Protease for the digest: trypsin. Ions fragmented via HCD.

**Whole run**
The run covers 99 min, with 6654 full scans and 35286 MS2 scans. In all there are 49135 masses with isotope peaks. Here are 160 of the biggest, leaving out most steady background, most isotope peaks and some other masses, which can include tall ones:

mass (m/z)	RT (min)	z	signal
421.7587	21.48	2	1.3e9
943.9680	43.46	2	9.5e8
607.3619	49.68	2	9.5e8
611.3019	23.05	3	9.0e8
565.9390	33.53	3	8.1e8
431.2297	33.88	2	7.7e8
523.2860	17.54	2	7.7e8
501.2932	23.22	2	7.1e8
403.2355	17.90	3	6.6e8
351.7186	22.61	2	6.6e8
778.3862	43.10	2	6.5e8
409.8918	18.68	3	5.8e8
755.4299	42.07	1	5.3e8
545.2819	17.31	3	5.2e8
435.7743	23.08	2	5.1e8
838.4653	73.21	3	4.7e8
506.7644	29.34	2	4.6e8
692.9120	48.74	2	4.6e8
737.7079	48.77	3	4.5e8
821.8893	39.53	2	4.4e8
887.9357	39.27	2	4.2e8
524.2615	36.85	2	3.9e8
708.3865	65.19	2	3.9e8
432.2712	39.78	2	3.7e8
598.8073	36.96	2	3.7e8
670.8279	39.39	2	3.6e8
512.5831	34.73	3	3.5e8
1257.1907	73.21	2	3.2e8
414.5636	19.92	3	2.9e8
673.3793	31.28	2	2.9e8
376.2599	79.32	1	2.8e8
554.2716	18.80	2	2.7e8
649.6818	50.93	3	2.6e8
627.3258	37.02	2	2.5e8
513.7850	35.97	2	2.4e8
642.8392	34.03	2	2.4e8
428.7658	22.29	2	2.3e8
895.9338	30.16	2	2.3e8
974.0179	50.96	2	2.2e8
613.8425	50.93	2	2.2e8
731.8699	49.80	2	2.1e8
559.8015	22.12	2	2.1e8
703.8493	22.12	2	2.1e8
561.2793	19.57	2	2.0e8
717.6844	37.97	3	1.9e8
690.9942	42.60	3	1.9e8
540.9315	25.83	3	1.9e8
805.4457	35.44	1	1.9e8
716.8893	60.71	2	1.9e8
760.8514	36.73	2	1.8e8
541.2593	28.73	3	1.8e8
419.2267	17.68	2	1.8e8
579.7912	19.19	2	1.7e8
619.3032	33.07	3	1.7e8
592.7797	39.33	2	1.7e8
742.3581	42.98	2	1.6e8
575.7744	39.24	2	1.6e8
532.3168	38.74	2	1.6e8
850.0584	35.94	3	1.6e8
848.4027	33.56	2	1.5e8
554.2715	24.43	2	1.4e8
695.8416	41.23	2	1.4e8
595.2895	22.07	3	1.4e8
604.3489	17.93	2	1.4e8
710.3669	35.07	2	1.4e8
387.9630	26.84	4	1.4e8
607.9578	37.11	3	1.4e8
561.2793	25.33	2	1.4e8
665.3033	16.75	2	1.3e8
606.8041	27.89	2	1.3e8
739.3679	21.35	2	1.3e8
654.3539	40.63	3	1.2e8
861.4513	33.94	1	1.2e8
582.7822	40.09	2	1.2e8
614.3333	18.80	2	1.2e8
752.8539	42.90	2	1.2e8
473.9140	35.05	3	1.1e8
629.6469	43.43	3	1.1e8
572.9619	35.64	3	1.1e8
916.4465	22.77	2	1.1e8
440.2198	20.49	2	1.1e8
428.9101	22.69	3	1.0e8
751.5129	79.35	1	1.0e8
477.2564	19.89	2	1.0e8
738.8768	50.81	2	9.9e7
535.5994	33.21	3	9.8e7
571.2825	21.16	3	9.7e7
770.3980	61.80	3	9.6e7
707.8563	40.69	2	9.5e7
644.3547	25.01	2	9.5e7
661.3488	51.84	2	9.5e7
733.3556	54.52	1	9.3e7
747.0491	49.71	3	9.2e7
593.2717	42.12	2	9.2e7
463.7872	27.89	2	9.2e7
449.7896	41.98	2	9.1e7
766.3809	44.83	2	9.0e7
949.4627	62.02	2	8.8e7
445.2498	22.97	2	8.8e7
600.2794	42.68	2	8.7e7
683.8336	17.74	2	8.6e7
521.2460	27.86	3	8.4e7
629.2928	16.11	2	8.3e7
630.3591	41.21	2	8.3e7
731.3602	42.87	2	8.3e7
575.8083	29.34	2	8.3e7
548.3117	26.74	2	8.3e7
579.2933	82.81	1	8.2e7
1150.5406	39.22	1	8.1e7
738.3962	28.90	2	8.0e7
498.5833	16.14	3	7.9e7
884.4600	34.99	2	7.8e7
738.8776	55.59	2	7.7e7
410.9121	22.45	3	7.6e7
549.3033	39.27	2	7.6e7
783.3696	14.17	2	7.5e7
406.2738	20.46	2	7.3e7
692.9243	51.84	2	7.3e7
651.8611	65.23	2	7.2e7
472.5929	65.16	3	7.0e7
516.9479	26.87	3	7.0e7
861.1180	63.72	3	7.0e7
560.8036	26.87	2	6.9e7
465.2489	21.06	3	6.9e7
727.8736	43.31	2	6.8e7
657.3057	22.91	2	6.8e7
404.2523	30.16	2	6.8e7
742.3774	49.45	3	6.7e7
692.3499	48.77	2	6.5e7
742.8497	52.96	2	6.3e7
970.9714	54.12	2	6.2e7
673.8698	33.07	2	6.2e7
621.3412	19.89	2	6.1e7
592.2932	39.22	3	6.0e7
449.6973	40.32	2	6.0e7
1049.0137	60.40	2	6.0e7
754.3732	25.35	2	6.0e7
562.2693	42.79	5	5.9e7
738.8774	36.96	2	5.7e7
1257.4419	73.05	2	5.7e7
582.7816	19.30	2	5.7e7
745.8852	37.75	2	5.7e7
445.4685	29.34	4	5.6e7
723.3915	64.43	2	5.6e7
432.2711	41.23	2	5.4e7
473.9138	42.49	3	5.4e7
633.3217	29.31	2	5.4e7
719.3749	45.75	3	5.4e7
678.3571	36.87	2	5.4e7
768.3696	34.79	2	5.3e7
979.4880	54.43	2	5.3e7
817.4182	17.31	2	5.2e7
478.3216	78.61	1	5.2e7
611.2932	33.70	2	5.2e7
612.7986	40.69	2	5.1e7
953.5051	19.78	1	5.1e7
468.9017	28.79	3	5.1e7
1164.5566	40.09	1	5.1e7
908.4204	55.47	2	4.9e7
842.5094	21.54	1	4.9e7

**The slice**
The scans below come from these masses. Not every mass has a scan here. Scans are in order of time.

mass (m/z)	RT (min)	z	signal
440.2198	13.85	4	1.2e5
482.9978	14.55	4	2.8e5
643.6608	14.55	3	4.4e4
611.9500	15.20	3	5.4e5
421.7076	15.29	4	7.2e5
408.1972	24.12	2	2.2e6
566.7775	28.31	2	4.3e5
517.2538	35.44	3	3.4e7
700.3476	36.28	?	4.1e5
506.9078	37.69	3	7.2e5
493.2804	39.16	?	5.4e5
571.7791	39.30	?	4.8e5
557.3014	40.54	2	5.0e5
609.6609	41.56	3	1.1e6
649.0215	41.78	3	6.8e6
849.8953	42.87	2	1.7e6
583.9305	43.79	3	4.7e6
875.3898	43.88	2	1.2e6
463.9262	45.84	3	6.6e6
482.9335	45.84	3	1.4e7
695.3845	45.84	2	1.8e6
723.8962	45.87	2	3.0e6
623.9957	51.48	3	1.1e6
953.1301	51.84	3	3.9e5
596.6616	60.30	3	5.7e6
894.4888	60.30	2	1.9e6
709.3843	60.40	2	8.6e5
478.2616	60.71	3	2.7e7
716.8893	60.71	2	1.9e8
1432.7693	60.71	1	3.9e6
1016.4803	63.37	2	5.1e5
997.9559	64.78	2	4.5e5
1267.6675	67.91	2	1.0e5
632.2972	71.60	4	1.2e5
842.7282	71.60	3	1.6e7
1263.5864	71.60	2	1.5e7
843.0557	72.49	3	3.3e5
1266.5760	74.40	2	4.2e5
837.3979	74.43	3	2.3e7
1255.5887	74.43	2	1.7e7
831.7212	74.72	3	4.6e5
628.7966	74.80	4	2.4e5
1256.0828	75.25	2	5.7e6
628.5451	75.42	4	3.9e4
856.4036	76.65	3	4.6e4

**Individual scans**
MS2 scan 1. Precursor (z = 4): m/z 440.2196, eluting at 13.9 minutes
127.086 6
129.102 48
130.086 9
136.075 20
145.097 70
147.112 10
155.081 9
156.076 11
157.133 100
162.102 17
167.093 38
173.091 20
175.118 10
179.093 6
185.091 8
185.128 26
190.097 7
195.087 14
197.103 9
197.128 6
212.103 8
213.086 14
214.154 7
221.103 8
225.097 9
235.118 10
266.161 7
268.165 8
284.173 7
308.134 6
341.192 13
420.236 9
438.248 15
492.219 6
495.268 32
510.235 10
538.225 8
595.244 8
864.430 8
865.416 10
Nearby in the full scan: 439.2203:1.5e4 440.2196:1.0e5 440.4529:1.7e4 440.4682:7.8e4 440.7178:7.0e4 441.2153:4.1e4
Assignment: ALTAPDTSHPNGTPNHK (confidence 0.55); alternatively ALTAPDTSH[Carbamidomethyl]PNGTPGHK (confidence 0.10); alternatively ALTAPDTSHPNGTPGH[Carbamidomethyl]K (confidence 0.05)
Peak assignments (top candidate): 147.11: y1 +K, 284.17: y2 +H, 495.27: y4 +PN, 864.43: y8, 185.13: b2 +AL, 129.10: y1-H2O, 130.09: y1-NH3, 266.16: y2-H2O, 268.17: b3-H2O, 157.13: a2, 538.23: internal PDTSH

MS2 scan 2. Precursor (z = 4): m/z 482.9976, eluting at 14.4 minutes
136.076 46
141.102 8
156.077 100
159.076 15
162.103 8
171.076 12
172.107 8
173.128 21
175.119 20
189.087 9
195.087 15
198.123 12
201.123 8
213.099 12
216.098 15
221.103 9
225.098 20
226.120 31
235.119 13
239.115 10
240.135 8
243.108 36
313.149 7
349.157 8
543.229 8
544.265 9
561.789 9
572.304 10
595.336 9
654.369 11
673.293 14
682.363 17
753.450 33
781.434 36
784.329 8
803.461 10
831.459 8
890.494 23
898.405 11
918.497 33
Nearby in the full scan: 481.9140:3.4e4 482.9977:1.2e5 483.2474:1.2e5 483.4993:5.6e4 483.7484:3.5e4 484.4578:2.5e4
Assignment: LSGNRGPLVHPQSQSQSH (confidence 0.90)
Peak assignments: 156.08: y1 +H, 243.11: y2 +S, 673.29: y6, 898.41: y8 +PQ, 201.12: b2 +LS, 682.36: b7, 225.10: y2-H2O, 784.33: y7-NH3, 240.14: b3-H2O, 173.13: a2, 654.37: a7, 313.15: internal PQS

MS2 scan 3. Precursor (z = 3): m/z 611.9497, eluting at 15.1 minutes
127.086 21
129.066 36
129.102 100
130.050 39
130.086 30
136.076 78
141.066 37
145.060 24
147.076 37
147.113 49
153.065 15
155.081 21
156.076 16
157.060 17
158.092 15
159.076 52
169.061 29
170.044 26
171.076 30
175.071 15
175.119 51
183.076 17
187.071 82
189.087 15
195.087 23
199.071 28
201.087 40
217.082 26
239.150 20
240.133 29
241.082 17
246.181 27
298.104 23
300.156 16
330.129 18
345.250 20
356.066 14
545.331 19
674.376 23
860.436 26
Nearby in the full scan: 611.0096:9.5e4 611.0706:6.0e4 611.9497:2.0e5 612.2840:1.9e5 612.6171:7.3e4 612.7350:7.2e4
Assignment: QKEGESEGEGEEAEVVK (confidence 0.90)
Peak assignments: 147.11: y1 +K, 246.18: y2 +V, 345.25: y3 +V, 545.33: y5 +AE, 674.38: y6 +E, 860.44: y8 +GE, 129.10: y1-H2O, 130.09: y1-NH3, 239.15: b2-H2O, 240.13: b2-NH3

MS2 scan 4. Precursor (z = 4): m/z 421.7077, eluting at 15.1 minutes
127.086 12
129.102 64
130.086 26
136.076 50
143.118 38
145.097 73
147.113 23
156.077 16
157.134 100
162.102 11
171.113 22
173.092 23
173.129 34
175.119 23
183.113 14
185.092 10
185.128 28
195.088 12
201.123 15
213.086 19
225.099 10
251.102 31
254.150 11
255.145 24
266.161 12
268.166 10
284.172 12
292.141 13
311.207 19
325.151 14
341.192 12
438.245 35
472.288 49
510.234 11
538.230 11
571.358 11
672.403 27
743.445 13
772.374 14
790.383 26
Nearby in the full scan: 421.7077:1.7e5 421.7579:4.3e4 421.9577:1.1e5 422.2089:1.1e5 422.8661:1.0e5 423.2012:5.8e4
Assignment: ALTAPDTSHPN[Ammonia-loss]GTPGHK (confidence 0.35)
Peak assignments: 147.11: y1 +K, 284.17: y2 +H, 341.19: y3 +G, 438.25: y4 +P, 790.38: y8, 185.13: b2 +AL, 129.10: y1-H2O, 130.09: y1-NH3, 266.16: y2-H2O, 772.37: y8-H2O, 268.17: b3-H2O, 157.13: a2, 292.14: internal PGH

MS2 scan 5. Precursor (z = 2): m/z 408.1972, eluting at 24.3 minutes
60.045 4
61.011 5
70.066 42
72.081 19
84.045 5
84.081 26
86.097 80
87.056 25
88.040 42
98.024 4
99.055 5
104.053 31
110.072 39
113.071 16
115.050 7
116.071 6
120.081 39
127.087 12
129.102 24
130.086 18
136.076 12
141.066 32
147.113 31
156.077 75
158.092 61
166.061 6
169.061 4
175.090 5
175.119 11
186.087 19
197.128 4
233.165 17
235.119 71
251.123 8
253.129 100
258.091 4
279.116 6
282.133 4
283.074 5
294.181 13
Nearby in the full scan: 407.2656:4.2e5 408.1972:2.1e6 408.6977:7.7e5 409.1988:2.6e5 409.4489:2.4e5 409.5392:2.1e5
Assignment: not identified

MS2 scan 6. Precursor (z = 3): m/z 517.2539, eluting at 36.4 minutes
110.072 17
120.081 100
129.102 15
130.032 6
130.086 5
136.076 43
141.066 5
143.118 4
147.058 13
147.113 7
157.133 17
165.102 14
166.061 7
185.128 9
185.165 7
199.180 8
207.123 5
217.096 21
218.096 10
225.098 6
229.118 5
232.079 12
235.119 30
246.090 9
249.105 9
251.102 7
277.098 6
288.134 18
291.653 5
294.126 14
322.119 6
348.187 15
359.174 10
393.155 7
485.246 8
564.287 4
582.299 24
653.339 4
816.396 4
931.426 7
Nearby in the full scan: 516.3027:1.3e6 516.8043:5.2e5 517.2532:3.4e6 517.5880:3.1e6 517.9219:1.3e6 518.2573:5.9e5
Assignment: FC[Propionamide]ALIDYAPHSNK (confidence 0.75)
Peak assignments: 147.11: y1 +K, 348.19: y3 +SN, 485.25: y4 +H, 582.30: y5 +P, 291.65: y5++, 653.34: y6 +A, 816.40: y7 +Y, 931.43: y8 +D, 322.12: b2 +FC[Propionamide], 393.16: b3 +A, 129.10: y1-H2O, 130.09: y1-NH3, 564.29: y5-H2O, 294.13: a2, 157.13: internal AL-CO, 185.13: internal AL, 207.12: internal PH-CO, 218.10: internal C[Propionamide]A-CO, 225.10: internal HS, 229.12: internal ID, 235.12: internal PH, 246.09: internal C[Propionamide]A, 359.17: internal C[Propionamide]AL, 110.07: immonium H, 120.08: immonium F, 136.08: immonium Y

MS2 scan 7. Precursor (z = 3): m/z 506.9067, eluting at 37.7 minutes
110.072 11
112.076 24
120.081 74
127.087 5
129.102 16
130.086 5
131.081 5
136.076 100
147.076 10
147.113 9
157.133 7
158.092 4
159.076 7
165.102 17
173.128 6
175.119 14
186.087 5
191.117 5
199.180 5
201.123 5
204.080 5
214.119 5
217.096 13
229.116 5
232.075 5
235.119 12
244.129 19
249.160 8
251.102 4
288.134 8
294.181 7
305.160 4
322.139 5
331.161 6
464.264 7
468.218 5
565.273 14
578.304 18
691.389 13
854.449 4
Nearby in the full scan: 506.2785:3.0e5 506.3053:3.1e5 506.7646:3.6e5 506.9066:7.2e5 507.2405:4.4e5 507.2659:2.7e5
Assignment: FC[Carbamidomethyl]ALIDYAPHSN[Ammonia-loss]K (confidence 0.40)
Peak assignments: 147.11: y1 +K, 244.13: y2 +N[Ammonia-loss], 331.16: y3 +S, 468.22: y4 +H, 565.27: y5 +P, 129.10: y1-H2O, 130.09: y1-NH3, 201.12: internal ID-CO, 204.08: internal C[Carbamidomethyl]A-CO, 229.12: internal ID, 232.08: internal C[Carbamidomethyl]A, 235.12: internal PH, 110.07: immonium H, 120.08: immonium F, 136.08: immonium Y

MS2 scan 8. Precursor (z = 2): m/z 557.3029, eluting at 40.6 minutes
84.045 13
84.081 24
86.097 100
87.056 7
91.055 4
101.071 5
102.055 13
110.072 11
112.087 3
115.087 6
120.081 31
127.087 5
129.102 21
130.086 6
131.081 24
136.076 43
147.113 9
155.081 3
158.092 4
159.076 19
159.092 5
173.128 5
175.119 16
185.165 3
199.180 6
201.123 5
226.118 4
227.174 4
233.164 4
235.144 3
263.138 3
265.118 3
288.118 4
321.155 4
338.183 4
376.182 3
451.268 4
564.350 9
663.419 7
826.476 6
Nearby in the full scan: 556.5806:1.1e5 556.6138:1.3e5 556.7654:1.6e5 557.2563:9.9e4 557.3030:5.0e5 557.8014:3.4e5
Assignment: SAEYVLLYR (confidence 0.99)
Peak assignments: 175.12: y1 +R, 338.18: y2 +Y, 451.27: y3 +L, 564.35: y4 +L, 663.42: y5 +V, 826.48: y6 +Y, 159.08: b2 +SA, 288.12: b3 +E, 158.09: y1-NH3, 321.16: y2-NH3, 131.08: a2, 199.18: internal LL-CO, 227.17: internal LL, 235.14: internal YV-CO, 263.14: internal YV, 84.05: immonium E-H2O, 86.10: immonium L/I, 102.06: immonium E, 112.09: immonium R-NH3, 136.08: immonium Y

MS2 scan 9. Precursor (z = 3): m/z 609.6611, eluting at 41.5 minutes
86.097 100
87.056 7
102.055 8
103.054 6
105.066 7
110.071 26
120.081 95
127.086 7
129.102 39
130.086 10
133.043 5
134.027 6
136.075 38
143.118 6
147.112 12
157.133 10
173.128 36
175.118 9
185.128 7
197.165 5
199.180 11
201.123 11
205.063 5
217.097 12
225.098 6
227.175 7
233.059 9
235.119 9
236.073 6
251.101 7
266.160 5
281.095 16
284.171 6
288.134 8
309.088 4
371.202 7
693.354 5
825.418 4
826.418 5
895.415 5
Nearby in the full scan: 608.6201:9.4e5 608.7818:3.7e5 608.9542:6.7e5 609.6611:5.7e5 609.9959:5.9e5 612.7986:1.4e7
Assignment: KVLLLGLSC[Carbamidomethyl]DDLESHK (confidence 0.60)
Peak assignments: 147.11: y1 +K, 284.17: y2 +H, 371.20: y3 +S, 129.10: y1-H2O, 130.09: y1-NH3, 266.16: y2-H2O, 86.10: immonium L/I, 102.06: immonium E, 110.07: immonium H, 133.04: immonium C(cam)

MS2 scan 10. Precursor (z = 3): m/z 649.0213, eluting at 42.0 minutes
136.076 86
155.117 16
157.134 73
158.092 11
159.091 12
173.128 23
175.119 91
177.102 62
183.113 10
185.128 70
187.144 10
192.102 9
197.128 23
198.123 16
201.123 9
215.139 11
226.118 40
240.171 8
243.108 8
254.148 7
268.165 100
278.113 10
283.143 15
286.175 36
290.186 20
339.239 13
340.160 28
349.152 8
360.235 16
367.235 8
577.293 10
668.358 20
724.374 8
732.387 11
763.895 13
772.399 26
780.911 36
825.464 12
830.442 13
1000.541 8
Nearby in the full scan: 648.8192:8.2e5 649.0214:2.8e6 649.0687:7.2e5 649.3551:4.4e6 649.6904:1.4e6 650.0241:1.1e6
Assignment: ALTVPQNYAVAAKSLND[Methyl]R (confidence 0.20); alternatively ALTVPQNYAVAAK[Methyl]SLNDR (confidence 0.15)
Peak assignments (top candidate): 175.12: y1 +R, 668.36: y12++, 732.39: y13++ +Q, 780.91: y14++ +P, 830.44: y15++ +V, 185.13: b2 +AL, 286.18: b3 +T, 158.09: y1-NH3, 772.40: y14-NH3++, 268.17: b3-H2O, 367.24: b4-H2O, 157.13: a2, 173.13: internal TV-CO, 183.11: internal TV-H2O, 187.14: internal LT-CO, 197.13: internal VP, 198.12: internal PQ-CO, 201.12: internal TV, 215.14: internal LT, 226.12: internal PQ, 243.11: internal QN, 278.11: internal NY, 340.16: internal PQN, 349.15: internal NYA, 136.08: immonium Y

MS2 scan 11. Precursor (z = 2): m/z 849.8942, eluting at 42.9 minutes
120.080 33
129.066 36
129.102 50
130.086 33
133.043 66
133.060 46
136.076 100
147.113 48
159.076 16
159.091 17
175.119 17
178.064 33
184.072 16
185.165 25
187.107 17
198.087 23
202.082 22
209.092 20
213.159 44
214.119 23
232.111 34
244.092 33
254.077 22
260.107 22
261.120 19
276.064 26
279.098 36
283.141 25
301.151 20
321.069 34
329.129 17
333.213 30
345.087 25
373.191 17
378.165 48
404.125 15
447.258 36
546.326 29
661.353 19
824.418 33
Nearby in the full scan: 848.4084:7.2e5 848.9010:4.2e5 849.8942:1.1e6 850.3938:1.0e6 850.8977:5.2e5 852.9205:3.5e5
Assignment: GADC[Carbamidomethyl]C[Carbamidomethyl]VLVYDVNSVK (confidence 0.99)
Peak assignments: 147.11: y1 +K, 333.21: y3 +SV, 447.26: y4 +N, 546.33: y5 +V, 661.35: y6 +D, 824.42: y7 +Y, 129.07: b2 +GA, 244.09: b3 +D, 404.13: b4 +C[Carbamidomethyl], 129.10: y1-H2O, 130.09: y1-NH3, 283.14: internal VNS-H2O, 301.15: internal VNS, 373.19: internal C[Carbamidomethyl]VL, 378.17: internal VYD, 133.04: immonium C(cam), 136.08: immonium Y

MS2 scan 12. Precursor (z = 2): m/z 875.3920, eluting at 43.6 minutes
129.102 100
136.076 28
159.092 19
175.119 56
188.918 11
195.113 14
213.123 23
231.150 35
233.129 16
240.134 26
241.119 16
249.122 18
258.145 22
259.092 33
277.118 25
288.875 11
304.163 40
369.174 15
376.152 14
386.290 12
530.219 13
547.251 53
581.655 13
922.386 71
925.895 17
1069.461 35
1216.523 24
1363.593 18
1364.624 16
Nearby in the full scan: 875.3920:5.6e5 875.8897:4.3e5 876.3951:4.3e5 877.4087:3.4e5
Assignment: KEEFFFPYDNEER (confidence 0.99)
Peak assignments: 175.12: y1 +R, 304.16: y2 +E, 547.25: y4 +NE, 922.39: y7 +PYD, 1069.46: y8 +F, 1216.52: y9 +F, 1363.59: y10 +F, 258.15: b2 +KE, 530.22: y4-NH3, 240.13: b2-H2O, 241.12: b2-NH3, 369.17: b3-H2O, 249.12: internal EF-CO, 259.09: internal EE, 277.12: internal EF, 376.15: internal PYD, 136.08: immonium Y

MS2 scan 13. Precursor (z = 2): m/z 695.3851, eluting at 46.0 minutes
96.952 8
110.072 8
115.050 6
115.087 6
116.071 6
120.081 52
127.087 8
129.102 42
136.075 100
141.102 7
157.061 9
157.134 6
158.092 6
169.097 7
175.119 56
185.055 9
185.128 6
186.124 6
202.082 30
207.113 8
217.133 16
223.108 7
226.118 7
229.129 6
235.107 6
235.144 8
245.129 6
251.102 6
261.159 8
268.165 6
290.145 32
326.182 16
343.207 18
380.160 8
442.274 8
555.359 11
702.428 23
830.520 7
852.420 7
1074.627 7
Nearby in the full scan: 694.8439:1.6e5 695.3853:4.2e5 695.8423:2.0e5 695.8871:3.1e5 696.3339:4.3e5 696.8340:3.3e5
Assignment: SNNPFKFLVPAR (confidence 0.99)
Peak assignments: 175.12: y1 +R, 343.21: y3 +PA, 442.27: y4 +V, 555.36: y5 +L, 702.43: y6 +F, 830.52: y7 +K, 202.08: b2 +SN, 158.09: y1-NH3, 229.13: y2-NH3, 326.18: y3-NH3, 185.06: b2-NH3, 141.10: internal PA-CO, 169.10: internal PA, 217.13: internal PF-CO, 245.13: internal PF, 261.16: internal FL, 268.17: internal VPA, 120.08: immonium F

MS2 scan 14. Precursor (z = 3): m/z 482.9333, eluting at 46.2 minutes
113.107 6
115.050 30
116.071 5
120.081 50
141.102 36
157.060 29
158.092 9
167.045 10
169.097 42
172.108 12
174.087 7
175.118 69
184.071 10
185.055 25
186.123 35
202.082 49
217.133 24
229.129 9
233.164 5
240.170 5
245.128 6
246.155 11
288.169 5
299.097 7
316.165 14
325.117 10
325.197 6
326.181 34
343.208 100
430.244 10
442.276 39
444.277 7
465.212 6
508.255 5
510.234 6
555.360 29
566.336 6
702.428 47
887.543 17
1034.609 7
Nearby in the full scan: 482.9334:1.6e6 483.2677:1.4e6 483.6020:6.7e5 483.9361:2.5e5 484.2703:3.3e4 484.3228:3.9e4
Relative to scan 13, this peptide measures about 57.02 Da heavier. Recurring here: scan 13's b2, y1, y3, y4, y5 and y6. Shifted by that mass: that scan's y7 to 887.54.
Assignment: SNNPFK[Carbamidomethyl]FLVPAR (confidence 0.90)
Peak assignments: 175.12: y1 +R, 246.16: y2 +A, 343.21: y3 +P, 172.11: y3++, 442.28: y4 +V, 555.36: y5 +L, 702.43: y6 +F, 887.54: y7 +K[Carbamidomethyl], 444.28: y7++, 1034.61: y8 +F, 566.34: y9++ +P, 202.08: b2 +SN, 158.09: y1-NH3, 229.13: y2-NH3, 325.20: y3-H2O, 326.18: y3-NH3, 184.07: b2-H2O, 185.06: b2-NH3, 299.10: b3-NH3, 174.09: a2, 141.10: internal PA-CO, 169.10: internal PA, 217.13: internal PF-CO, 245.13: internal PF, 430.24: internal PFK[Carbamidomethyl], 120.08: immonium F

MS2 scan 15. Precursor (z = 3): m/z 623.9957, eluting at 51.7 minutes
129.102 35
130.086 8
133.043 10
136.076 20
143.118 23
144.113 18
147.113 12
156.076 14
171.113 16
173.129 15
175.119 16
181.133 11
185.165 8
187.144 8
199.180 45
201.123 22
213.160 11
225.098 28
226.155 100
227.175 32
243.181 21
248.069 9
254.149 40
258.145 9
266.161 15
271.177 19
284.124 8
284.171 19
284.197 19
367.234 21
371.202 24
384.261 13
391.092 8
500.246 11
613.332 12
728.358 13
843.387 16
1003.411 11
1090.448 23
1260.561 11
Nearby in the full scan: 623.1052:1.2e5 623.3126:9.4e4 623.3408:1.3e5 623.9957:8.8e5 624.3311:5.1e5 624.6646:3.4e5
Assignment: K[Carbamyl]VLLLGLSC[Carbamidomethyl]DDLESHK (confidence 0.85)
Peak assignments: 147.11: y1 +K, 284.17: y2 +H, 371.20: y3 +S, 500.25: y4 +E, 613.33: y5 +L, 728.36: y6 +D, 843.39: y7 +D, 1003.41: y8 +C[Carbamidomethyl], 1090.45: y9 +S, 1260.56: y11 +GL, 271.18: b2 +K[Carbamyl]V, 384.26: b3 +L, 129.10: y1-H2O, 130.09: y1-NH3, 266.16: y2-H2O, 254.15: b2-NH3, 367.23: b3-NH3, 144.11: a1, 243.18: a2, 258.15: internal GLS, 284.20: internal LLG, 391.09: internal C[Carbamidomethyl]DD, 133.04: immonium C(cam)

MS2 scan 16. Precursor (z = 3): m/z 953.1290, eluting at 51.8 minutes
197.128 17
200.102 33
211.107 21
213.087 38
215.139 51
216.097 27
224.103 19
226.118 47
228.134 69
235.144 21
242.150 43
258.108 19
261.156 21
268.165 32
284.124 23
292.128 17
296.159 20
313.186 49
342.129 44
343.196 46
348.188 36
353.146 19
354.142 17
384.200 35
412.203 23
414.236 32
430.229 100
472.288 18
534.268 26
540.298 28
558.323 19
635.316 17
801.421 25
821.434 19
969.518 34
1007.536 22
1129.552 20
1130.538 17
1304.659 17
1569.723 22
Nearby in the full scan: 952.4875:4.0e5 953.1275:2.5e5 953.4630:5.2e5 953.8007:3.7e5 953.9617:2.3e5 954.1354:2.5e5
Assignment: TLQALQYVQENPDEVC[Carbamidomethyl]PAGWKPGEK (confidence 0.90)
Peak assignments: 430.23: y4, 558.32: y5 +K, 801.42: y7 +GW, 969.52: y9 +PA, 1129.55: y10 +C[Carbamidomethyl], 1569.72: y14, 215.14: b2 +TL, 343.20: b3 +Q, 414.24: b4 +A, 197.13: b2-H2O, 226.12: internal PAG, 284.12: internal PGE, 313.19: internal LQA, 342.13: internal PDE

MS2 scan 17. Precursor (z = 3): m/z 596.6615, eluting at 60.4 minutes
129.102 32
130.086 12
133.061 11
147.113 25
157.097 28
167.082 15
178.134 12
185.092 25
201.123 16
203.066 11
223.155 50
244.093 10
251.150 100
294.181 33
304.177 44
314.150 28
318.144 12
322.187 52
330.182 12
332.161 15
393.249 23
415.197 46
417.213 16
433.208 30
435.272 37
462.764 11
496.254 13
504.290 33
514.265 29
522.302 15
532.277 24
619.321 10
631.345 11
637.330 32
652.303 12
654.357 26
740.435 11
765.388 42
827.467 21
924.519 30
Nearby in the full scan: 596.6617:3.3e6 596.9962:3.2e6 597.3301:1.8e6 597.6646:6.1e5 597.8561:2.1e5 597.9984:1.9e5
Assignment: HLALSDQVPSFTVVFK (confidence 0.99)
Peak assignments: 147.11: y1 +K, 294.18: y2 +F, 393.25: y3 +V, 740.44: y6 +FTV, 827.47: y7 +S, 924.52: y8 +P, 462.76: y8++, 251.15: b2 +HL, 322.19: b3 +A, 435.27: b4 +L, 522.30: b5 +S, 637.33: b6 +D, 765.39: b7 +Q, 129.10: y1-H2O, 130.09: y1-NH3, 304.18: b3-H2O, 504.29: b5-H2O, 619.32: b6-H2O, 223.16: a2, 157.10: internal PS-CO, 167.08: internal PS-H2O, 185.09: internal PS, 201.12: internal LS, 203.07: internal SD, 244.09: internal DQ, 314.15: internal PSF-H2O, 332.16: internal PSF, 433.21: internal PSFT, 532.28: internal PSFTV, 631.35: internal PSFTVV

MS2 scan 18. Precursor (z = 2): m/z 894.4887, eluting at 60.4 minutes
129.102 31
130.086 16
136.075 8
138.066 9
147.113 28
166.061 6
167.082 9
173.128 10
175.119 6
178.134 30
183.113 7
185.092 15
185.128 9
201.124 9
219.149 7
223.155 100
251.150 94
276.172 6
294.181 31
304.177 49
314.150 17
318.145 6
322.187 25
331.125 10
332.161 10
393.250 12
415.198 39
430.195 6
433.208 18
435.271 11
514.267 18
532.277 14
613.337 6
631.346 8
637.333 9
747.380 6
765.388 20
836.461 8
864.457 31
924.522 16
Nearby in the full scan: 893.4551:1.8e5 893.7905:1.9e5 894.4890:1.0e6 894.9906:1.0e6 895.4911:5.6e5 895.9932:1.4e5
Same neutral mass as scan 17, at another charge and at about the same time. Shared peaks include scan 17's b3, b4, b6, b7, y1, y2, y3 and y8.
Assignment: HLALSDQVPSFTVVFK (confidence 0.99)
Peak assignments: 147.11: y1 +K, 294.18: y2 +F, 393.25: y3 +V, 924.52: y8, 251.15: b2 +HL, 322.19: b3 +A, 435.27: b4 +L, 637.33: b6 +SD, 765.39: b7 +Q, 864.46: b8 +V, 129.10: y1-H2O, 130.09: y1-NH3, 276.17: y2-H2O, 304.18: b3-H2O, 747.38: b7-H2O, 223.16: a2, 836.46: a8, 167.08: internal PS-H2O, 173.13: internal LS-CO, 183.11: internal LS-H2O, 185.09: internal PS, 185.13: internal LA, 201.12: internal LS, 314.15: internal PSF-H2O, 331.13: internal SDQ, 332.16: internal PSF, 430.20: internal SDQV, 433.21: internal PSFT, 532.28: internal PSFTV, 631.35: internal PSFTVV

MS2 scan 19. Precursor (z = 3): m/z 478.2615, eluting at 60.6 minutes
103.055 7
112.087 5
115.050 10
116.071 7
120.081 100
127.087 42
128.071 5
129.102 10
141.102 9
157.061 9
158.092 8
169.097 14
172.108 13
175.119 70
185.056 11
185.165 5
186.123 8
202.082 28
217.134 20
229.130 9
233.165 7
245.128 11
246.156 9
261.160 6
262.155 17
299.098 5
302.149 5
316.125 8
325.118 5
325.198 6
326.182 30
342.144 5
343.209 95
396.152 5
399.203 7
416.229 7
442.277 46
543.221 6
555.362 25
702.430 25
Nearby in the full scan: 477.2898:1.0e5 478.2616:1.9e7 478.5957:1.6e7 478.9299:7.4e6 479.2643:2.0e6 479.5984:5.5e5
Against scan 14, this peptide measures about 14.02 Da lighter. The peaks in common include that scan's b2, y1, y2, y3, y3++, y4, y5 and y6.
Assignment: SNNPFK[Carbamyl]FLVPAR (confidence 0.90)
Peak assignments: 175.12: y1 +R, 246.16: y2 +A, 343.21: y3 +P, 172.11: y3++, 442.28: y4 +V, 555.36: y5 +L, 702.43: y6 +F, 202.08: b2 +SN, 316.13: b3 +N, 158.09: y1-NH3, 229.13: y2-NH3, 325.20: y3-H2O, 326.18: y3-NH3, 185.06: b2-NH3, 299.10: b3-NH3, 396.15: b4-NH3, 543.22: b5-NH3, 141.10: internal PA-CO, 169.10: internal PA, 217.13: internal PF-CO, 233.17: internal FL-CO, 245.13: internal PF, 261.16: internal FL, 416.23: internal PFK[Carbamyl], 112.09: immonium R-NH3, 120.08: immonium F

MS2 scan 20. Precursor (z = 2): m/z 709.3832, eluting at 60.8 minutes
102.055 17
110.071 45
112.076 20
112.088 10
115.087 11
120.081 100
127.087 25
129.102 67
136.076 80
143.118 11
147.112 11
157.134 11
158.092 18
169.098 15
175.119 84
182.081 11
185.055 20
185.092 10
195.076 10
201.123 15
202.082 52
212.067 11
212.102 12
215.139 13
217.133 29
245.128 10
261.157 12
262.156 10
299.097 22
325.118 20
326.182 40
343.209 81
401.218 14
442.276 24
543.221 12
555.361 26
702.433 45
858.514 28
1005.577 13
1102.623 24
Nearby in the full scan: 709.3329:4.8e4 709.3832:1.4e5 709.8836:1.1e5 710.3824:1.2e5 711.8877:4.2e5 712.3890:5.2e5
Compared with scan 13, this peptide measures about 28.00 Da heavier. Recurring here: scan 13's b2, y1, y3, y4, y5 and y6. Shifted by that mass: that scan's y7 to 858.51.
Assignment: SNNPFK[Formyl]FLVPAR (confidence 0.90)
Peak assignments: 175.12: y1 +R, 343.21: y3 +PA, 442.28: y4 +V, 555.36: y5 +L, 702.43: y6 +F, 858.51: y7 +K[Formyl], 1005.58: y8 +F, 1102.62: y9 +P, 202.08: b2 +SN, 158.09: y1-NH3, 326.18: y3-NH3, 185.06: b2-NH3, 299.10: b3-NH3, 543.22: b5-NH3, 169.10: internal PA, 212.10: internal NP, 217.13: internal PF-CO, 245.13: internal PF, 261.16: internal FL, 401.22: internal PFK[Formyl], 112.09: immonium R-NH3, 120.08: immonium F

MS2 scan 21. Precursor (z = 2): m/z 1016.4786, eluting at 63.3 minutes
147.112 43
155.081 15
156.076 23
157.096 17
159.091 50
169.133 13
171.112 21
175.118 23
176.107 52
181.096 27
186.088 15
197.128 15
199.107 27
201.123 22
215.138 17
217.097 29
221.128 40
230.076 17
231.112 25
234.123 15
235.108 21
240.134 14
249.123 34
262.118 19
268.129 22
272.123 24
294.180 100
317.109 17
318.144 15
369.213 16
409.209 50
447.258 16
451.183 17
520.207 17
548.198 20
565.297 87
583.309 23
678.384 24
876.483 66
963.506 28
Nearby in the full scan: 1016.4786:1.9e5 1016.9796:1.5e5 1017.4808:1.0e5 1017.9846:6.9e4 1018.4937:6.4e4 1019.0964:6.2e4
Assignment: FTSDNFEDLSPTIGVDFK (confidence 0.99)
Peak assignments: 147.11: y1 +K, 294.18: y2 +F, 409.21: y3 +D, 565.30: y5 +GV, 678.38: y6 +I, 876.48: y8 +PT, 963.51: y9 +S, 249.12: b2 +FT, 451.18: b4 +SD, 231.11: b2-H2O, 318.14: b3-H2O, 548.20: b5-NH3, 221.13: a2, 157.10: internal GV, 171.11: internal IG, 181.10: internal PT-H2O, 197.13: internal TI-H2O, 199.11: internal PT, 201.12: internal LS, 215.14: internal TI, 230.08: internal DN, 234.12: internal NF-CO, 262.12: internal NF, 272.12: internal GVD, 317.11: internal SDN, 369.21: internal PTIG, 583.31: internal PTIGVD

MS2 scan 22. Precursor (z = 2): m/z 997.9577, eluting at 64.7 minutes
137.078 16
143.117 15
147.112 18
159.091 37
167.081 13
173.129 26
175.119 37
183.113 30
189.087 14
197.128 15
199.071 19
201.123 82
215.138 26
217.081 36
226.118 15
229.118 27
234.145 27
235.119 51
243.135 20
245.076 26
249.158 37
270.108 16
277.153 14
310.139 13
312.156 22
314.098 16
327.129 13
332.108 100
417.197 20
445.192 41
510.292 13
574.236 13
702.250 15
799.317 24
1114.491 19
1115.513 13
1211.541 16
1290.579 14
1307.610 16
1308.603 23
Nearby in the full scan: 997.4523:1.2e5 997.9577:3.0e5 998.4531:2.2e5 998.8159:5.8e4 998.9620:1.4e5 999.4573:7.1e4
Assignment: ISEDIEPPN[Deamidated]GWMDYLSK (confidence 0.85)
Peak assignments: 147.11: y1 +K, 234.15: y2 +S, 510.29: y4 +YL, 1114.49: y9, 1211.54: y10 +P, 1308.60: y11 +P, 201.12: b2 +IS, 445.19: b4 +ED, 1290.58: y11-H2O, 183.11: b2-H2O, 312.16: b3-H2O, 173.13: a2, 417.20: a4, 270.11: internal PN[Deamidated]G, 310.14: internal PPN[Deamidated], 314.10: internal SED-H2O, 332.11: internal SED, 702.25: internal PN[Deamidated]GWMD, 159.09: immonium W

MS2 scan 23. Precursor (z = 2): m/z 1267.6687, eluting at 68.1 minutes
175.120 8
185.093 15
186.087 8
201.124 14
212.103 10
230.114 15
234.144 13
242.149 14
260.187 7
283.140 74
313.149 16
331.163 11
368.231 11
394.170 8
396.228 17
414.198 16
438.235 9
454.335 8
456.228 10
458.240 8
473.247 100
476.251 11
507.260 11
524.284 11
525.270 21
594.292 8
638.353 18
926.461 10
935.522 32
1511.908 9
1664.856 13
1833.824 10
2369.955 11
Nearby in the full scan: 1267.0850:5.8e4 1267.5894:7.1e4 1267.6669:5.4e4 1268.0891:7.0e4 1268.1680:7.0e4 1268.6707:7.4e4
Assignment: PGQLQSFLLSGTQNQPSLLSGFSK (confidence 0.90)
Peak assignments: 234.14: y2 +SK, 438.24: y4 +GF, 525.27: y5 +S, 638.35: y6 +L, 935.52: y9 +PSL, 283.14: b3 +PGQ, 396.23: b4 +L, 524.28: b5 +Q, 507.26: b5-NH3, 594.29: b6-NH3, 368.23: a4, 313.15: internal QPS, 476.25: internal LQSF

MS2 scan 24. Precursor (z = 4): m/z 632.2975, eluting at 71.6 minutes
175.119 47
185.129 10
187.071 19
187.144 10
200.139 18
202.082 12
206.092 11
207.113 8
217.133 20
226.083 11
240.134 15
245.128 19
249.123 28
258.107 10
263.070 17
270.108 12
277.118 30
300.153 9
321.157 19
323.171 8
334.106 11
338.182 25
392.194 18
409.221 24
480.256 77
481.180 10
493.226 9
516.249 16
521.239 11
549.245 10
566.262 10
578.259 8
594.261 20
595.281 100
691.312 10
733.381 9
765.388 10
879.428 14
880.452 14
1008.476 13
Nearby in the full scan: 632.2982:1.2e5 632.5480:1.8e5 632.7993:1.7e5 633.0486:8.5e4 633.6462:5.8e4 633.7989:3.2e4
Assignment: IADM[Oxidation]FPFFEGTVFENGIDAAYR (confidence 0.99)
Peak assignments: 175.12: y1 +R, 338.18: y2 +Y, 409.22: y3 +A, 480.26: y4 +A, 595.28: y5 +D, 765.39: y7 +GI, 879.43: y8 +N, 1008.48: y9 +E, 185.13: b2 +IA, 300.15: b3 +D, 594.26: b5 +M[Oxidation]F, 691.31: b6 +P, 321.16: y2-NH3, 392.19: y3-NH3, 578.26: y5-NH3, 566.26: a5, 187.07: internal AD, 217.13: internal FP-CO, 245.13: internal FP, 249.12: internal FE-CO, 258.11: internal DAA, 263.07: internal DM[Oxidation], 277.12: internal FE, 334.11: internal ADM[Oxidation], 521.24: internal PFFE

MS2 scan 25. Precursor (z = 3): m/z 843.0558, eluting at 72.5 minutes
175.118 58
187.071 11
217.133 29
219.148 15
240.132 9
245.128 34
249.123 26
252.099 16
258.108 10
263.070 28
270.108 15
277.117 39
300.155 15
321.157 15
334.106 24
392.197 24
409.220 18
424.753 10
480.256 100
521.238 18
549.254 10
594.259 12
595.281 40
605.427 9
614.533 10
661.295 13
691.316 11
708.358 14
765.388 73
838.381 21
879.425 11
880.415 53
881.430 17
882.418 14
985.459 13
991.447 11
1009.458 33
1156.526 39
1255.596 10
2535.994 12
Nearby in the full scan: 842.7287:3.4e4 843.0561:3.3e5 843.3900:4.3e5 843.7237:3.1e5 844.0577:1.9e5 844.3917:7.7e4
Against scan 24, the neutral mass is about 0.98 Da heavier. The peaks in common include scan 24's b3, b5, b6, y1, y3, y4, y5 and y7. Moved by the same mass: scan 24's y8 to 880.42, y9 to 1009.46.
Assignment: IADM[Oxidation]FPFFEGTVFEN[Deamidated]GIDAAYR (confidence 0.99)
Peak assignments: 175.12: y1 +R, 409.22: y3 +AY, 480.26: y4 +A, 595.28: y5 +D, 765.39: y7 +GI, 880.42: y8 +N[Deamidated], 1009.46: y9 +E, 1156.53: y10 +F, 1255.60: y11 +V, 300.16: b3 +IAD, 594.26: b5 +M[Oxidation]F, 691.32: b6 +P, 838.38: b7 +F, 321.16: y2-NH3, 392.20: y3-NH3, 991.45: y9-H2O, 187.07: internal AD, 217.13: internal FP-CO, 245.13: internal FP, 249.12: internal FE-CO, 258.11: internal DAA, 263.07: internal DM[Oxidation], 277.12: internal FE, 334.11: internal ADM[Oxidation], 521.24: internal PFFE

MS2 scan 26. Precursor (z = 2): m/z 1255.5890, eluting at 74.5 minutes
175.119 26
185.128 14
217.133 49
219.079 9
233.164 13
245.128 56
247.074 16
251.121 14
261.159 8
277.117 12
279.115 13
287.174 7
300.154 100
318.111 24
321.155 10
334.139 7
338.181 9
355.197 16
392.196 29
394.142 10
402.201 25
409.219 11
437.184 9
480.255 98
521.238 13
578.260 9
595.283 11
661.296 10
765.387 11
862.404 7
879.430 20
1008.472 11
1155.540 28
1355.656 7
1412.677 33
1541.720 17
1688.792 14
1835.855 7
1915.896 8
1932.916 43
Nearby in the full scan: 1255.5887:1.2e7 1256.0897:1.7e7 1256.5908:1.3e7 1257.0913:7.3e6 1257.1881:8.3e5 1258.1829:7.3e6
Relative to scan 24, this peptide measures about 16.00 Da lighter. Recurring here: scan 24's y1, y2, y3, y4, y5, y7, y8 and y9. Moved by the same mass: scan 24's b5 to 578.26.
Assignment: IADMFPFFEGTVFENGIDAAYR (confidence 0.99)
Peak assignments: 175.12: y1 +R, 338.18: y2 +Y, 409.22: y3 +A, 480.26: y4 +A, 595.28: y5 +D, 765.39: y7 +GI, 879.43: y8 +N, 1008.47: y9 +E, 1412.68: y13, 1541.72: y14 +E, 1688.79: y15 +F, 1835.86: y16 +F, 1932.92: y17 +P, 185.13: b2 +IA, 300.15: b3 +D, 578.26: b5 +MF, 1915.90: b17, 321.16: y2-NH3, 392.20: y3-NH3, 862.40: y8-NH3, 217.13: internal FP-CO, 219.08: internal DM-CO, 245.13: internal FP, 247.07: internal DM, 251.12: internal MF-CO, 277.12: internal FE, 279.12: internal MF, 318.11: internal ADM, 334.14: internal FEG, 394.14: internal DMF, 521.24: internal PFFE

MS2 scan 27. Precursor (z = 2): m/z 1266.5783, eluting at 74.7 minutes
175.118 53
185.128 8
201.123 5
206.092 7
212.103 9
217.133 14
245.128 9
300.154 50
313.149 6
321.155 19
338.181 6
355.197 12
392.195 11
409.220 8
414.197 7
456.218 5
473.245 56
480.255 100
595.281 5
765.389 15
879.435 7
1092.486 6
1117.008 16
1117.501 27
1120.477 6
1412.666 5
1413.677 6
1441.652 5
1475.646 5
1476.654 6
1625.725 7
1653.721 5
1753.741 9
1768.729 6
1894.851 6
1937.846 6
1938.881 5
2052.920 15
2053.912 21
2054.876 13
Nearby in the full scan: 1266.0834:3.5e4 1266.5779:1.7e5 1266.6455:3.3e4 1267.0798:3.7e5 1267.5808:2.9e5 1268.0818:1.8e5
Assignment: IADMFPFFEGTVFENGIDAAYR with a sodium ion in place of a proton (+21.982 Da) (unlocalised) (confidence 0.40)
Peak assignments: 175.12: y1 +R, 338.18: y2 +Y, 409.22: y3 +A, 480.26: y4 +A, 595.28: y5 +D, 765.39: y7 +GI, 879.44: y8 +N, 1412.67: y13, 1117.01: y19++, 185.13: b2 +IA, 300.15: b3 +D, 1120.48: b9, 1653.72: b14, 321.16: y2-NH3, 392.20: y3-NH3, 1092.49: a9, 1625.73: a14, 201.12: internal TV, 217.13: internal FP-CO, 245.13: internal FP, 414.20: internal ENGI, 1117.50: y19++ M+1, 1413.68: y13 M+1

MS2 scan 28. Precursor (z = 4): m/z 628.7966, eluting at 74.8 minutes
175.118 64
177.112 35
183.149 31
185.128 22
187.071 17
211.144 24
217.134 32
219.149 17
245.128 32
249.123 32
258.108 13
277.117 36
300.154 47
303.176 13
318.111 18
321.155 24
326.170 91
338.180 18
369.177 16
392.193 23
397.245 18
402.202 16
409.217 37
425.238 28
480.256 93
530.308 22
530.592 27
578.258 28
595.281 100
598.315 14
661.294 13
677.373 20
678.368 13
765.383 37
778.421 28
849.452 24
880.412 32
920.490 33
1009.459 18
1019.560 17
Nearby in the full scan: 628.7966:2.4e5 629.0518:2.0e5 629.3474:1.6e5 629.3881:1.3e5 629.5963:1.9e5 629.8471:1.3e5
Assignment: IADMFPFFEGTVFEN[Deamidated]GIDAAYR isolated at M+1 (confidence 0.90)
Peak assignments: 175.12: y1 +R, 338.18: y2 +Y, 409.22: y3 +A, 480.26: y4 +A, 595.28: y5 +D, 765.38: y7 +GI, 880.41: y8 +N[Deamidated], 1009.46: y9 +E, 185.13: b2 +IA, 300.15: b3 +D, 578.26: b5 +MF, 321.16: y2-NH3, 392.19: y3-NH3, 187.07: internal AD, 217.13: internal FP-CO, 245.13: internal FP, 249.12: internal FE-CO, 258.11: internal DAA, 277.12: internal FE, 318.11: internal ADM

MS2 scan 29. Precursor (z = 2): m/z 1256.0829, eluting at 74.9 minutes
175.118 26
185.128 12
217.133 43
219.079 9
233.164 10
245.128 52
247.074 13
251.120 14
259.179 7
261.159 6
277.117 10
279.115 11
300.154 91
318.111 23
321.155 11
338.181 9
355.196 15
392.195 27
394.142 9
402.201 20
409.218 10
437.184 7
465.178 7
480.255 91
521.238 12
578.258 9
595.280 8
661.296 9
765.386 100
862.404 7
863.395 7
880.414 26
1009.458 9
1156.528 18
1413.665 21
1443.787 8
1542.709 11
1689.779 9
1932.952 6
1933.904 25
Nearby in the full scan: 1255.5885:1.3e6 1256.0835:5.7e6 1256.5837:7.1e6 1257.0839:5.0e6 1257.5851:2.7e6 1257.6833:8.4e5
Relative to scan 26, the neutral mass is about 0.99 Da heavier. Recurring here: scan 26's b3, b5, y1, y2, y3, y4, y5 and y7. Moved by the same mass: that scan's y8 to 880.41, y9 to 1009.46, y13 to 1413.67, y14 to 1542.71, y15 to 1689.78.
Assignment: IADMFPFFEGTVFEN[Deamidated]GIDAAYR (confidence 0.99)
Peak assignments: 175.12: y1 +R, 338.18: y2 +Y, 409.22: y3 +A, 480.26: y4 +A, 595.28: y5 +D, 765.39: y7 +GI, 880.41: y8 +N[Deamidated], 1009.46: y9 +E, 1156.53: y10 +F, 1413.67: y13 +GTV, 1542.71: y14 +E, 1689.78: y15 +F, 1933.90: y17 +PF, 185.13: b2 +IA, 300.15: b3 +D, 578.26: b5 +MF, 321.16: y2-NH3, 392.20: y3-NH3, 862.40: y8-H2O, 863.40: y8-NH3, 217.13: internal FP-CO, 219.08: internal DM-CO, 245.13: internal FP, 247.07: internal DM, 251.12: internal MF-CO, 277.12: internal FE, 279.12: internal MF, 318.11: internal ADM, 394.14: internal DMF, 465.18: internal ADMF, 521.24: internal PFFE

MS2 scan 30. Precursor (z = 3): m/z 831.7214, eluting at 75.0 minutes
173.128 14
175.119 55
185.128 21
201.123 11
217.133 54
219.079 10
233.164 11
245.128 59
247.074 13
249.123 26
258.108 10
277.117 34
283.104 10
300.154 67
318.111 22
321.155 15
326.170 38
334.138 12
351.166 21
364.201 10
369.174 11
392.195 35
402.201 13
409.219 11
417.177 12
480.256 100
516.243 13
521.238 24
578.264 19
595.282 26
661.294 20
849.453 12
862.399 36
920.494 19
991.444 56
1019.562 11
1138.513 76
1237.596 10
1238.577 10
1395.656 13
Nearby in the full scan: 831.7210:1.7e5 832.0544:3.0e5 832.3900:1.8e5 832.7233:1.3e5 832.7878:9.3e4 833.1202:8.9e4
Compared with scan 26, this peptide measures about 17.02 Da lighter. Recurring here: scan 26's b2, b3, b5, y1, y3, y4 and y5. Moved by the same mass: scan 26's y8 to 862.40, y9 to 991.44, y13 to 1395.66.
Assignment: IADMFPFFEGTVFEN[Ammonia-loss]GIDAAYR (confidence 0.70)
Peak assignments: 175.12: y1 +R, 409.22: y3 +AY, 480.26: y4 +A, 595.28: y5 +D, 862.40: y8 +N[Ammonia-loss]GI, 991.44: y9 +E, 1138.51: y10 +F, 1395.66: y13 +GTV, 185.13: b2 +IA, 300.15: b3 +D, 578.26: b5 +MF, 321.16: y2-NH3, 392.20: y3-NH3, 173.13: internal TV-CO, 201.12: internal TV, 217.13: internal FP-CO, 219.08: internal DM-CO, 245.13: internal FP, 247.07: internal DM, 249.12: internal FE-CO, 258.11: internal DAA, 277.12: internal FE, 318.11: internal ADM, 334.14: internal FEG, 521.24: internal PFFE

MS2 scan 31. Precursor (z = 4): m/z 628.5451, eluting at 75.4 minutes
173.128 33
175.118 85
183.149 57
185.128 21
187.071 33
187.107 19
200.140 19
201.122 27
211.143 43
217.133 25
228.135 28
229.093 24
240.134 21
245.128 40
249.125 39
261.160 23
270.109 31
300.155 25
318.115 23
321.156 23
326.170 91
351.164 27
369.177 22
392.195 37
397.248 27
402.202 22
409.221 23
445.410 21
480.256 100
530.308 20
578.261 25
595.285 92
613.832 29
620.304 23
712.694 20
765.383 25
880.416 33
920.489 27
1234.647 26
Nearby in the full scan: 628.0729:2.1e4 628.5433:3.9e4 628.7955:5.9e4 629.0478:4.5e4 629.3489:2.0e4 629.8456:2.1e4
The same neutral mass as scan 29, at another charge. Shared peaks include that scan's b3, b5, y1, y3, y4, y5, y7 and y8.
Assignment: IADMFPFFEGTVFEN[Deamidated]GIDAAYR (confidence 0.90)
Peak assignments: 175.12: y1 +R, 409.22: y3 +AY, 480.26: y4 +A, 595.29: y5 +D, 765.38: y7 +GI, 880.42: y8 +N[Deamidated], 185.13: b2 +IA, 300.16: b3 +D, 578.26: b5 +MF, 321.16: y2-NH3, 392.20: y3-NH3

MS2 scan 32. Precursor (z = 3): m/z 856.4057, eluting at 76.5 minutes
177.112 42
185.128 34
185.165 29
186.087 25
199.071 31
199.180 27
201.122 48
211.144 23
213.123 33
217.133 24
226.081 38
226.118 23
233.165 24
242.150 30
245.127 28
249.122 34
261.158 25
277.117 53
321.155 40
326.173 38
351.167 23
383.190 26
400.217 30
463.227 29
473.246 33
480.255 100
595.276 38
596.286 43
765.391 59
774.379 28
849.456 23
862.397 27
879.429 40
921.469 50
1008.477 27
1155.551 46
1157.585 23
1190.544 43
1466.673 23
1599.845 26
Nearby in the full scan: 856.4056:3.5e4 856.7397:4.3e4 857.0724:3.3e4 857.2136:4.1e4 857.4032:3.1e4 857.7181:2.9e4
Assignment: unidentified

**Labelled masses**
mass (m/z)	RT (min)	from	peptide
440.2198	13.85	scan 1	ALTAPDTSHPNGTPNHK (uncertain)
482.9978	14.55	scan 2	LSGNRGPLVHPQSQSQSH
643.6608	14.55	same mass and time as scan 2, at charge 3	LSGNRGPLVHPQSQSQSH
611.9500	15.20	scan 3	QKEGESEGEGEEAEVVK
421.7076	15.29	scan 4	ALTAPDTSHPN[Ammonia-loss]GTPGHK (only a guess)
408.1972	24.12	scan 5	unassigned
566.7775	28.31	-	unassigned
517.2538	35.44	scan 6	FC[Propionamide]ALIDYAPHSNK (uncertain)
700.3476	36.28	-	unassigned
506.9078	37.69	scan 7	FC[Carbamidomethyl]ALIDYAPHSN[Ammonia-loss]K (only a guess)
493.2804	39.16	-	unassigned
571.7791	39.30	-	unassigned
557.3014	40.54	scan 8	SAEYVLLYR
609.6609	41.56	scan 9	KVLLLGLSC[Carbamidomethyl]DDLESHK (uncertain)
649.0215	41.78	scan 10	ALTVPQNYAVAAKSLND[Methyl]R (only a guess)
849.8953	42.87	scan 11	GADC[Carbamidomethyl]C[Carbamidomethyl]VLVYDVNSVK
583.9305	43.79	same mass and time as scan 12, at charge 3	KEEFFFPYDNEER
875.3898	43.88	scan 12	KEEFFFPYDNEER
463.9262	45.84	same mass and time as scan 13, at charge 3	SNNPFKFLVPAR
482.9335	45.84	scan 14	SNNPFK[Carbamidomethyl]FLVPAR
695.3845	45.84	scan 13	SNNPFKFLVPAR
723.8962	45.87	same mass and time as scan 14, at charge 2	SNNPFK[Carbamidomethyl]FLVPAR
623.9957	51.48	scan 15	K[Carbamyl]VLLLGLSC[Carbamidomethyl]DDLESHK
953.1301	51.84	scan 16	TLQALQYVQENPDEVC[Carbamidomethyl]PAGWKPGEK
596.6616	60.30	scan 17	HLALSDQVPSFTVVFK
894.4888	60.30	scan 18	HLALSDQVPSFTVVFK
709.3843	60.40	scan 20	SNNPFK[Formyl]FLVPAR
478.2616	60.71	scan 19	SNNPFK[Carbamyl]FLVPAR
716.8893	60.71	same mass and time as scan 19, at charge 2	SNNPFK[Carbamyl]FLVPAR
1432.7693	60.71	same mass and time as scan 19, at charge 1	SNNPFK[Carbamyl]FLVPAR
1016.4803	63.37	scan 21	FTSDNFEDLSPTIGVDFK
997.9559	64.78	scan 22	ISEDIEPPN[Deamidated]GWMDYLSK
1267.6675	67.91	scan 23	PGQLQSFLLSGTQNQPSLLSGFSK
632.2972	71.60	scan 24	IADM[Oxidation]FPFFEGTVFENGIDAAYR
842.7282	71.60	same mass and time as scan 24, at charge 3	IADM[Oxidation]FPFFEGTVFENGIDAAYR
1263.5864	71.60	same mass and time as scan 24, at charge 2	IADM[Oxidation]FPFFEGTVFENGIDAAYR
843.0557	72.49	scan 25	IADM[Oxidation]FPFFEGTVFEN[Deamidated]GIDAAYR
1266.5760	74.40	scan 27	IADMFPFFEGTVFENGIDAAYR with a sodium ion in place of a proton (+21.982 Da) (unlocalised) (only a guess)
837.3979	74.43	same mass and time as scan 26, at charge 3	IADMFPFFEGTVFENGIDAAYR
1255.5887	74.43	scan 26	IADMFPFFEGTVFENGIDAAYR
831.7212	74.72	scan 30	IADMFPFFEGTVFEN[Ammonia-loss]GIDAAYR (uncertain)
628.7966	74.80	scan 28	IADMFPFFEGTVFEN[Deamidated]GIDAAYR isolated at M+1
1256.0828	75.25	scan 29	IADMFPFFEGTVFEN[Deamidated]GIDAAYR
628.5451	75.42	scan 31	IADMFPFFEGTVFEN[Deamidated]GIDAAYR
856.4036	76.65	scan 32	unassigned